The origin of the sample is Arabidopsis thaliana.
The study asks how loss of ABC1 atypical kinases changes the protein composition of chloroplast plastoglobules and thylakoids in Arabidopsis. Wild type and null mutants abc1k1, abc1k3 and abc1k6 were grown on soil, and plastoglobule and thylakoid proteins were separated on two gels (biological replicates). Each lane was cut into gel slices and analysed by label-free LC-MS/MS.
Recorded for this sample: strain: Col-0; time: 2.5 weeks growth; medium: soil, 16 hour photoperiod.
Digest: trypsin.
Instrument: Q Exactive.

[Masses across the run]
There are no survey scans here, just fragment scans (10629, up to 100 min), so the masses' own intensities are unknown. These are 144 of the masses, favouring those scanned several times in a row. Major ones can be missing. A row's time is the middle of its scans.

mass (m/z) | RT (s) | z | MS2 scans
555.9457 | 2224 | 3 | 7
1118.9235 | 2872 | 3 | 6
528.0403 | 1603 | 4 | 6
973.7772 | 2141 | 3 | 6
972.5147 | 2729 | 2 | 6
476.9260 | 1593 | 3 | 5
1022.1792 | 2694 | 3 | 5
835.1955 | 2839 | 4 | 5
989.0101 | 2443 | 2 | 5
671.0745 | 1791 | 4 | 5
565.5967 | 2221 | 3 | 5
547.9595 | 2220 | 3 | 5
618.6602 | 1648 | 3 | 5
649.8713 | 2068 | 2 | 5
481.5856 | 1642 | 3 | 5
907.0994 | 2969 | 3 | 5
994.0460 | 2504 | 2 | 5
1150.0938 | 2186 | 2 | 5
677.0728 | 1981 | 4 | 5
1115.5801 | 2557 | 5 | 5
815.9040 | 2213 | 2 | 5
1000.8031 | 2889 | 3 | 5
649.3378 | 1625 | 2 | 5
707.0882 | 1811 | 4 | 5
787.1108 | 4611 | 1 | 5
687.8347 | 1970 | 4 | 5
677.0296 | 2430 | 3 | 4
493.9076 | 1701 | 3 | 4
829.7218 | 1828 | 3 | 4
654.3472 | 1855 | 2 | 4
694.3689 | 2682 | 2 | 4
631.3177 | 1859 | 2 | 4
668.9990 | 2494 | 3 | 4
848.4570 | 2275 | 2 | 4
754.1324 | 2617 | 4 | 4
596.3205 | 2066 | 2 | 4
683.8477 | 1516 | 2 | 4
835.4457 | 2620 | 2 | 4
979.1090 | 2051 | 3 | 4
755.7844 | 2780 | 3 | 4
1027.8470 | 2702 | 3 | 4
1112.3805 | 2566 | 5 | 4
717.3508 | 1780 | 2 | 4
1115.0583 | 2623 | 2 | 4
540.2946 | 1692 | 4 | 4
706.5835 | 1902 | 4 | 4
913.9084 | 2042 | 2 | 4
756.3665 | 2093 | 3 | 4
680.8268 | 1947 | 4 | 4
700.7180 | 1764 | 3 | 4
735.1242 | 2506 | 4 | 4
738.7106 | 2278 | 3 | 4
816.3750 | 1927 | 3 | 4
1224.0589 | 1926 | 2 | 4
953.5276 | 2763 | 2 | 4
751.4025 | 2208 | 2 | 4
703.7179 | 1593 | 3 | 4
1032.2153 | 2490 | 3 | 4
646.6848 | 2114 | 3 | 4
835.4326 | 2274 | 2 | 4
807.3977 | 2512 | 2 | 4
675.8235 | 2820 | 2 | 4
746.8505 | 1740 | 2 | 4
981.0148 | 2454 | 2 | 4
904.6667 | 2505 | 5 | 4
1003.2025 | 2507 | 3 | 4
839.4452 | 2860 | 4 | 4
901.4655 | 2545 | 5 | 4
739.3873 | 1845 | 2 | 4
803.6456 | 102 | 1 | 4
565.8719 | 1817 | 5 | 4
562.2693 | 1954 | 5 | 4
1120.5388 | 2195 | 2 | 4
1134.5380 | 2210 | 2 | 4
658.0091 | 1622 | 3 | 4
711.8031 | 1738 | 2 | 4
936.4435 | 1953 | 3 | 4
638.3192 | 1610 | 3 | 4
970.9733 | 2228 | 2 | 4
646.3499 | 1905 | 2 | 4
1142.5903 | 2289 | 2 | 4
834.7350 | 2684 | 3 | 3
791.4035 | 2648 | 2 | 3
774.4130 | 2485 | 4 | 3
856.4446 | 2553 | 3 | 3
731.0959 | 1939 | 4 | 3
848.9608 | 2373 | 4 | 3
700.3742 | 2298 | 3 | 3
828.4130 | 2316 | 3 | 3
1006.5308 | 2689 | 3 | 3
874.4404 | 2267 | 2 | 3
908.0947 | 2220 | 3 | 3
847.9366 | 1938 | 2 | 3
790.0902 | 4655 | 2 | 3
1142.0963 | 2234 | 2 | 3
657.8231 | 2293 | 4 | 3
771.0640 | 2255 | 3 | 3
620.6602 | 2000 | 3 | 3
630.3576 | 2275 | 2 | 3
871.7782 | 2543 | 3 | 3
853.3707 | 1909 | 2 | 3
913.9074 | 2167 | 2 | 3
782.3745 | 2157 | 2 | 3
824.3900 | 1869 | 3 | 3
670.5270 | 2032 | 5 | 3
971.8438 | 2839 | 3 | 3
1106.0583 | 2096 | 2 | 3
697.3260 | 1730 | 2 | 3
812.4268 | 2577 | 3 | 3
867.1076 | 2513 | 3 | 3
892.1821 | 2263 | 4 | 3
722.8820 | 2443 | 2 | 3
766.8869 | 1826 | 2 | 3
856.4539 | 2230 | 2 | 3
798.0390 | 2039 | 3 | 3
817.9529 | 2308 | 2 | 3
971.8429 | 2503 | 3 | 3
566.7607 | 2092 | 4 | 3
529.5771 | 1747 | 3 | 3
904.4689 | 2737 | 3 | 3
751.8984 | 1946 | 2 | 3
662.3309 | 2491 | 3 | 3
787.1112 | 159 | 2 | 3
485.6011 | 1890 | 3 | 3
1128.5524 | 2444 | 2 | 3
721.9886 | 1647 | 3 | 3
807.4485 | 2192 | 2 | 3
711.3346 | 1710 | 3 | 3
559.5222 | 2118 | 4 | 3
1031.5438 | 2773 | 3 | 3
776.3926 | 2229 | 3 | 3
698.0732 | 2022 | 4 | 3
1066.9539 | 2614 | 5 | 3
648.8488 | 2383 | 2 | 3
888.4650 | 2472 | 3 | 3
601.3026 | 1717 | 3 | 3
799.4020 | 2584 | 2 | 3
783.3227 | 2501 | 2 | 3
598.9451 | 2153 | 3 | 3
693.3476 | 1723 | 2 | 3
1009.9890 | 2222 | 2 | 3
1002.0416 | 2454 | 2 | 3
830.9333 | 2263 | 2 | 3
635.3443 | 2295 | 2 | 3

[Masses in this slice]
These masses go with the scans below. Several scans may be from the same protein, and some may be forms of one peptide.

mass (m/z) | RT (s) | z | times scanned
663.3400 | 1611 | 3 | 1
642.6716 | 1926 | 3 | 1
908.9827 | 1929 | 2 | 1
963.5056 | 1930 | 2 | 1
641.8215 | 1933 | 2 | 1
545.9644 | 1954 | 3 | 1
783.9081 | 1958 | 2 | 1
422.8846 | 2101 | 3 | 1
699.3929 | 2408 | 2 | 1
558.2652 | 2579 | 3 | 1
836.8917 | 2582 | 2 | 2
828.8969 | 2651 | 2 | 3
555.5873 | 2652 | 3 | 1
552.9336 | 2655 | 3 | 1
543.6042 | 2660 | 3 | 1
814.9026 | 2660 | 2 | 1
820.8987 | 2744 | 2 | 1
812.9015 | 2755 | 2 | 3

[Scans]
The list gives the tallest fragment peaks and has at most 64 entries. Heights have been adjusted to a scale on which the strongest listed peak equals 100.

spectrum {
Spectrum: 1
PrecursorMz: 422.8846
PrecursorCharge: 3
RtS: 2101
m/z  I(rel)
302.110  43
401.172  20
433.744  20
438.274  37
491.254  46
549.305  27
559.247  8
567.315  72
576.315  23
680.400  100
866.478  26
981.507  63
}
Best match: DGIDWLEYKK
Chance of being right: 99%
From: Ferredoxin--NADP reductase, leaf isozyme 1, chloroplastic (LFNR1, Q9FKW6)
Annotated peaks: 438.27: y3, 567.32: y4, 680.40: y5, 866.48: y6, 433.74: y6 2+, 981.51: y7, 491.25: y7 2+, 576.32: y9 2+, 401.17: b4, 549.31: y4-H2O

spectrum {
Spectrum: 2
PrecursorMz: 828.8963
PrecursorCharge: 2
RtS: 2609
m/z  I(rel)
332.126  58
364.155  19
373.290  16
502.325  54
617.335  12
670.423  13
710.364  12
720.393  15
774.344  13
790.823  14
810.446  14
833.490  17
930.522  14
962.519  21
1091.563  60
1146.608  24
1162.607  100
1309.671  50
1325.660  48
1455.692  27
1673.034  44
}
Best match: MAEYAEELW(diox)ELLK
Chance of being right: 90%
From: Ferredoxin--NADP reductase, leaf isozyme 1, chloroplastic (LFNR1, Q9FKW6)
Annotated peaks: 502.33: y4, 720.39: y5, 833.49: y6, 962.52: y7, 1091.56: y8, 1162.61: y9, 1325.66: y10, 332.13: b3

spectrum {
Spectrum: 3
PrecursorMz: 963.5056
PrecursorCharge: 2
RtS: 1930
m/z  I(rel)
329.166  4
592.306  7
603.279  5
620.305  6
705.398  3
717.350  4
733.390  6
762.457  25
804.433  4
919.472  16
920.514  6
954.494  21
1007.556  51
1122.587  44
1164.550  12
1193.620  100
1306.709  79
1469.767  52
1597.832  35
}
Best match: KAEQYLADSGTPYTIIR
Chance of being right: 99%
From: Uncharacterized protein At5g02240 (At5g02240, Q94EG6)
Annotated peaks: 762.46: y6, 920.51: y8, 1007.56: y9, 1122.59: y10, 1193.62: y11, 1306.71: y12, 1469.77: y13, 1597.83: y14, 620.31: b5, 733.39: b6, 804.43: b7, 1164.55: b11, 603.28: b5-NH3, 592.31: a5, 705.40: a6, 954.49: parent-H2O 2+

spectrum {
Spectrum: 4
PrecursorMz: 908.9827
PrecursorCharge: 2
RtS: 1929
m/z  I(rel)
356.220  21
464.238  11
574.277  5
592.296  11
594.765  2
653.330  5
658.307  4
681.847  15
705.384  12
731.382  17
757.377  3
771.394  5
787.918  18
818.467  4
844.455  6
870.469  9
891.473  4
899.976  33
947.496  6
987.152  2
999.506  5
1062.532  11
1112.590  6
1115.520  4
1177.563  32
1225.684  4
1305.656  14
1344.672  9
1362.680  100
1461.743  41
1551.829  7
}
Best match: ELLVGKDDELLQTDTK
Chance of being right: 99%
From: Uncharacterized protein At5g02240 (At5g02240, Q94EG6)
Annotated peaks: 464.24: y4, 592.30: y5, 705.38: y6, 818.47: y7, 947.50: y8, 1062.53: y9, 1177.56: y10, 1305.66: y11, 653.33: y11 2+, 1362.68: y12, 681.85: y12 2+, 1461.74: y13, 731.38: y13 2+, 787.92: y14 2+, 844.46: y15 2+, 356.22: b3, 870.47: b8, 999.51: b9, 1112.59: b10, 1225.68: b11, 574.28: y5-H2O, 1344.67: y12-H2O, 899.98: parent-H2O 2+

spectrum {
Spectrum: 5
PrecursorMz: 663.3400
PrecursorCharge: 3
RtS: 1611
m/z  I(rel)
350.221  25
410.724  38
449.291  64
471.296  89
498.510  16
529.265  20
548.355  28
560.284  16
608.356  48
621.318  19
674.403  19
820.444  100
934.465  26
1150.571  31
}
Best match: HIVVVGSM(ox)GGTNPDHPLNK
Chance of being right: 90%
From: Uncharacterized protein At5g02240 (At5g02240, Q94EG6)
Annotated peaks: 471.30: y4, 608.36: y5, 820.44: y7, 410.72: y7 2+, 934.47: y8, 350.22: b3, 449.29: b4, 548.36: b5, 674.40: b7-H2O, 1150.57: b12-H2O, 560.28: int(PDHPL)

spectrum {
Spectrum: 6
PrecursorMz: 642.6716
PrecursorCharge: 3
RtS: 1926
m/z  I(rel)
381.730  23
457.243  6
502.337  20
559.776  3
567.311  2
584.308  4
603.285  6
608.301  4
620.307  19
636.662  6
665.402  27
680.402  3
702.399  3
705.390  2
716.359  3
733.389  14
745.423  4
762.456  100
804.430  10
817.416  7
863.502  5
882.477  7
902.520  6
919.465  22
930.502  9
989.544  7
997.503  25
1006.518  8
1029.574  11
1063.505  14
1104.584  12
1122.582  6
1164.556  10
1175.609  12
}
The same neutral mass as scan 3, in a different charge state and at about the same time. Recurring here: scan 3's b5, b6, b7, b11, y6 and y10.
Best match: KAEQYLADSGTPYTIIR
Chance of being right: 99%
From: Uncharacterized protein At5g02240 (At5g02240, Q94EG6)
Annotated peaks: 502.34: y4, 665.40: y5, 762.46: y6, 381.73: y6 2+, 863.50: y7, 1122.58: y10, 457.24: b4, 620.31: b5, 733.39: b6, 804.43: b7, 919.47: b8, 1063.51: b10, 1164.56: b11, 745.42: y6-NH3, 902.52: y8-H2O, 989.54: y9-H2O, 1104.58: y10-H2O, 1175.61: y11-H2O, 603.29: b5-NH3, 716.36: b6-NH3

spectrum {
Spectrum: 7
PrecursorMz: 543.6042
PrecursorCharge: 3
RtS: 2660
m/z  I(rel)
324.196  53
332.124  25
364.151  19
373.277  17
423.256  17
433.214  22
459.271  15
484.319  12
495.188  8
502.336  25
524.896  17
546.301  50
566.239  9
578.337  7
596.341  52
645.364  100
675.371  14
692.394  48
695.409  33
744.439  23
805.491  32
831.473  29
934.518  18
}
Against scan 2, this peptide measures about 27.99 Da lighter. Shared peaks include scan 2's b3. Moved by the same mass: that scan's y5 to 692.39, y6 to 805.49, y7 to 934.52.
Best match: MAEYAEELW(kyn)ELLK
Chance of being right: 90%
From: Ferredoxin--NADP reductase, leaf isozyme 1, chloroplastic (LFNR1, Q9FKW6)
Annotated peaks: 373.28: y3, 692.39: y5, 805.49: y6, 934.52: y7, 332.12: b3, 495.19: b4, 484.32: y4-H2O, 675.37: y5-NH3, 364.15: int(AEY)

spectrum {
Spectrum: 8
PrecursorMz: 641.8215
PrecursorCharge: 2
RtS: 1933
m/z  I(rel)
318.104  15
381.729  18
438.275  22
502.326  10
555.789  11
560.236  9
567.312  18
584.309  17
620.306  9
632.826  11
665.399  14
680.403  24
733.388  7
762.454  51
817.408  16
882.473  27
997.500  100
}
Against scan 1, this peptide measures about 16.00 Da heavier. Shared peaks include that scan's y3, y4 and y5. Shifted by that mass, divided by the ion's charge: that scan's y6 to 882.47, y7 to 997.50, y9 2+ to 584.31.
Best match: DGIDW(ox)LEYKK
Chance of being right: 90%
From: Ferredoxin--NADP reductase, leaf isozyme 1, chloroplastic (LFNR1, Q9FKW6)
Annotated peaks: 438.28: y3, 567.31: y4, 680.40: y5, 882.47: y6, 997.50: y7, 555.79: y8 2+, 584.31: y9 2+, 632.83: parent-H2O 2+, 560.24: int(DW(ox)LE)

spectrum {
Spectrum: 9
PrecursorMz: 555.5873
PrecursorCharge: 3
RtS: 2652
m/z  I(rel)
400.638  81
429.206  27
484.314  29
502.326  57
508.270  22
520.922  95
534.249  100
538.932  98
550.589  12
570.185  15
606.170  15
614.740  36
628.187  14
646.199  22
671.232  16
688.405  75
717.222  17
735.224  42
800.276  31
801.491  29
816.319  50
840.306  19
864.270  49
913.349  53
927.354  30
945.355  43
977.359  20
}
Best match: M(ox)AEYAEELWELLK + an aluminium ion in place of three protons (+23.958 Da) (site open)
Chance of being right: 40%
Close rivals: anything else [60%]
From: Ferredoxin--NADP reductase, leaf isozyme 1, chloroplastic (LFNR1, Q9FKW6), if the peptide is right
Annotated peaks: 502.33: y4, 688.41: y5, 801.49: y6, 735.22: b6, 864.27: b7, 977.36: b8, 484.31: y4-H2O, 671.23: b6-CH4SO, 717.22: b6-H2O, 800.28: b7-CH4SO

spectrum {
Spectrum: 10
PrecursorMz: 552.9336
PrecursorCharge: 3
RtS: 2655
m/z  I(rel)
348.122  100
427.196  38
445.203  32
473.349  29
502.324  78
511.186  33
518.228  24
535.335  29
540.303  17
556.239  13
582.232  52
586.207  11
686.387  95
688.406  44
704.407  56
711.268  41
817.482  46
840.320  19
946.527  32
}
Best match: M(ox)AEYAEELW(ox)ELLK
Chance of being right: 70%
Close rivals: anything else [30%]
From: Ferredoxin--NADP reductase, leaf isozyme 1, chloroplastic (LFNR1, Q9FKW6), if the peptide is right
Annotated peaks: 502.32: y4, 704.41: y5, 817.48: y6, 946.53: y7, 348.12: b3, 511.19: b4, 582.23: b5, 711.27: b6, 840.32: b7, 686.39: y5-H2O, 518.23: b5-CH4SO

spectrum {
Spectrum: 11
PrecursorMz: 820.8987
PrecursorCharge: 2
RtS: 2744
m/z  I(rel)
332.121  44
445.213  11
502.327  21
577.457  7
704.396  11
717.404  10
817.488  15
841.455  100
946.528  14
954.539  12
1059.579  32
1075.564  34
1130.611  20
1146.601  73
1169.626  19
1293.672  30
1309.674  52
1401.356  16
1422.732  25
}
Compared with scan 7, this peptide measures about 11.99 Da heavier. Shared peaks include scan 7's b3. Shifted by that mass: scan 7's y5 to 704.40, y6 to 817.49, y7 to 946.53.
Best match: MAEYAEELW(ox)ELLK
Chance of being right: 90%
From: Ferredoxin--NADP reductase, leaf isozyme 1, chloroplastic (LFNR1, Q9FKW6)
Annotated peaks: 502.33: y4, 704.40: y5, 817.49: y6, 946.53: y7, 1075.56: y8, 1146.60: y9, 1309.67: y10, 332.12: b3

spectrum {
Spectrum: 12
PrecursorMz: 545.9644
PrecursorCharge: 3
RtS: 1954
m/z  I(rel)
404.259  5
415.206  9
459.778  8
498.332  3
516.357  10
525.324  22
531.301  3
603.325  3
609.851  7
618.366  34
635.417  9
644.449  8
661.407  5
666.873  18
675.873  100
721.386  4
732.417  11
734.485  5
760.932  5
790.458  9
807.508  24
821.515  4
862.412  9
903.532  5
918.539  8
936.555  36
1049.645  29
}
Against scan 1, the neutral mass is about 369.24 Da heavier. Moved by the same mass, divided by the ion's charge: scan 1's y3 to 807.51 (y6 here), y4 to 936.56 (y7 here), y5 to 1049.65 (y8 here), y6 2+ to 618.37 (y9 2+ here), y7 2+ to 675.87 (y10 2+ here).
Best match: DGIDWLEYKKQLK
Chance of being right: 99%
From: Ferredoxin--NADP reductase, leaf isozyme 1, chloroplastic (LFNR1, Q9FKW6)
Annotated peaks: 516.36: y4, 644.45: y5, 807.51: y6, 404.26: y6 2+, 936.56: y7, 1049.65: y8, 525.32: y8 2+, 618.37: y9 2+, 675.87: y10 2+, 732.42: y11 2+, 760.93: y12 2+, 918.54: y7-H2O, 459.78: y7-H2O 2+, 609.85: y9-NH3 2+, 666.87: y10-H2O 2+

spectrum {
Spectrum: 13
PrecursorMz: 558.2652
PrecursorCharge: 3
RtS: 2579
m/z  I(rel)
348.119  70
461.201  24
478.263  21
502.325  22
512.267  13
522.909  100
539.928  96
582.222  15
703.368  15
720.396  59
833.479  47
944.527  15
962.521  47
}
Relative to scan 2, the neutral mass is about 16.00 Da heavier. Recurring here: scan 2's y4, y5, y6 and y7. Moved by the same mass: scan 2's b3 to 348.12.
Best match: M(ox)AEYAEELW(diox)ELLK
Chance of being right: 90%
From: Ferredoxin--NADP reductase, leaf isozyme 1, chloroplastic (LFNR1, Q9FKW6)
Annotated peaks: 502.33: y4, 720.40: y5, 833.48: y6, 962.52: y7, 348.12: b3, 582.22: b5, 703.37: y5-NH3, 461.20: int(ELW(diox))

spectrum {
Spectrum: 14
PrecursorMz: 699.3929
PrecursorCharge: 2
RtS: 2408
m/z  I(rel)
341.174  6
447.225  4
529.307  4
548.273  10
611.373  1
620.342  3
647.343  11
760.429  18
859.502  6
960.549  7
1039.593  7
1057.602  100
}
Best match: (ac)-ANLPTVLVTGASGR
Chance of being right: 99%
From: Uncharacterized protein At5g02240 (At5g02240, Q94EG6)
Annotated peaks: 447.23: y5, 548.27: y6, 647.34: y7, 760.43: y8, 859.50: y9, 960.55: y10, 1057.60: y11, 529.31: y11 2+, 1039.59: y11-H2O, 620.34: b6-H2O, 611.37: int(PTVLVT)

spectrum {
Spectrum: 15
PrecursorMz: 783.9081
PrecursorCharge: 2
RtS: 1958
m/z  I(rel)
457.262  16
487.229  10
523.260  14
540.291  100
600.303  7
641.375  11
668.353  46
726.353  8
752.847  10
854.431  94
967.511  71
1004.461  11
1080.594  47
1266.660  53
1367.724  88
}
Best match: AQTGEILWQPGPNR
Chance of being right: 99%
From: hypothetical protein (AT9943_LOCUS18021, A0A7G2F779)
Annotated peaks: 540.29: y5, 668.35: y6, 854.43: y7, 967.51: y8, 1080.59: y9, 1266.66: y11, 1367.72: y12, 600.30: b6, 523.26: y5-NH3

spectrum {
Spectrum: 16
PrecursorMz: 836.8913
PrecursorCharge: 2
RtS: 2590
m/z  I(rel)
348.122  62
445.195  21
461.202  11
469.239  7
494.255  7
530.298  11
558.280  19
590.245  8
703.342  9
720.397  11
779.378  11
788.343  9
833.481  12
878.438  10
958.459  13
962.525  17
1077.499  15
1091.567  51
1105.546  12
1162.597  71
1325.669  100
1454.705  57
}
The same neutral mass as scan 13, in a different charge state and at about the same time. Recurring here: scan 13's b3, y5, y6 and y7.
Best match: M(ox)AEYAEELW(diox)ELLK
Chance of being right: 85%
Close rivals: anything else [15%]
From: Ferredoxin--NADP reductase, leaf isozyme 1, chloroplastic (LFNR1, Q9FKW6)
Annotated peaks: 720.40: y5, 833.48: y6, 962.53: y7, 1091.57: y8, 1162.60: y9, 1325.67: y10, 1454.71: y11, 348.12: b3, 461.20: int(ELW(diox)), 590.25: int(EELW(diox))

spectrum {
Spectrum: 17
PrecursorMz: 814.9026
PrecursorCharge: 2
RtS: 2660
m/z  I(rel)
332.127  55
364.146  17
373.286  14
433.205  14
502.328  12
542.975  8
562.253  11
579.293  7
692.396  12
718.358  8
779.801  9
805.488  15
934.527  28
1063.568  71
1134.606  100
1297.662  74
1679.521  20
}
Same neutral mass as scan 7, in a different charge state and at about the same time. Shared peaks include that scan's b3, y3, y5, y6 and y7.
Best match: MAEYAEELW(kyn)ELLK
Chance of being right: 90%
From: Ferredoxin--NADP reductase, leaf isozyme 1, chloroplastic (LFNR1, Q9FKW6)
Annotated peaks: 373.29: y3, 502.33: y4, 692.40: y5, 805.49: y6, 934.53: y7, 1063.57: y8, 1134.61: y9, 1297.66: y10, 332.13: b3, 562.25: int(EELW(kyn))

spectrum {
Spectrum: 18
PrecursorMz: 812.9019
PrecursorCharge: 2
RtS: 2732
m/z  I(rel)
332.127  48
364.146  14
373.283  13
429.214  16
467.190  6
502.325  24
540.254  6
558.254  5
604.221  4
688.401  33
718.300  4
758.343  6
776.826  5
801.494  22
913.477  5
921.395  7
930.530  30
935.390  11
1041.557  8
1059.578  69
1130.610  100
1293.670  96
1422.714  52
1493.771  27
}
Against scan 17, this peptide measures about 4.00 Da lighter. Shared peaks include that scan's b3, y3 and y4. Shifted by that mass: scan 17's y5 to 688.40, y6 to 801.49, y7 to 930.53, y8 to 1059.58, y9 to 1130.61.
Best match: MAEYAEELWELLK
Chance of being right: 99%
From: Ferredoxin--NADP reductase, leaf isozyme 1, chloroplastic (LFNR1, Q9FKW6)
Annotated peaks: 373.28: y3, 502.33: y4, 688.40: y5, 801.49: y6, 930.53: y7, 1059.58: y8, 1130.61: y9, 1293.67: y10, 1422.71: y11, 1493.77: y12, 332.13: b3, 1041.56: y8-H2O, 429.21: int(ELW), 558.25: int(EELW)

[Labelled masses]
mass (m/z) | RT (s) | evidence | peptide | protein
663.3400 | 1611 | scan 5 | HIVVVGSM(ox)GGTNPDHPLNK | At5g02240
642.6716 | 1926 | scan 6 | KAEQYLADSGTPYTIIR | At5g02240
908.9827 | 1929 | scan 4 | ELLVGKDDELLQTDTK | At5g02240
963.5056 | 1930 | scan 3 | KAEQYLADSGTPYTIIR | At5g02240
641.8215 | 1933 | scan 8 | DGIDW(ox)LEYKK | LFNR1
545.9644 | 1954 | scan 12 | DGIDWLEYKKQLK | LFNR1
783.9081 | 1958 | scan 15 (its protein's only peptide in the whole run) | AQTGEILWQPGPNR | hypothetical protein (A0A7G2F779) (rests on one peptide)
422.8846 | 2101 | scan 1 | DGIDWLEYKK | LFNR1
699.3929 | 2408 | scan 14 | (ac)-ANLPTVLVTGASGR | At5g02240
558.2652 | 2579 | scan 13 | M(ox)AEYAEELW(diox)ELLK | LFNR1
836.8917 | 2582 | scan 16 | M(ox)AEYAEELW(diox)ELLK | LFNR1
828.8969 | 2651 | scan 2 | MAEYAEELW(diox)ELLK | LFNR1
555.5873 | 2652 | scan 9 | M(ox)AEYAEELWELLK and an aluminium ion in place of three protons (+23.958 Da), position not fixed by the fragments (only a guess) | LFNR1, if the peptide is right
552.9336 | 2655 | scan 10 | M(ox)AEYAEELW(ox)ELLK (uncertain) | LFNR1, if the peptide is right
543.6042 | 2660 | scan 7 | MAEYAEELW(kyn)ELLK | LFNR1
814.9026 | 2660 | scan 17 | MAEYAEELW(kyn)ELLK | LFNR1
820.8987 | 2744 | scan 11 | MAEYAEELW(ox)ELLK | LFNR1
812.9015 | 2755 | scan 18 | MAEYAEELWELLK | LFNR1

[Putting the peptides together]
- Scans 1, 2, 7, 8, 11, 12, 13, 16, 17 and 18: 3 peptides of Ferredoxin--NADP reductase, leaf isozyme 1, chloroplastic (LFNR1, Q9FKW6). These scans cover residues 297-309 and 338-350 of its 360 residues. Scans 9 and 10 may belong here too.
- Scans 3, 4, 5, 6 and 14: 4 peptides of Uncharacterized protein At5g02240 (At5g02240, Q94EG6). These scans cover residues 2-15, 127-145, 157-173 and 186-201 of its 253 residues.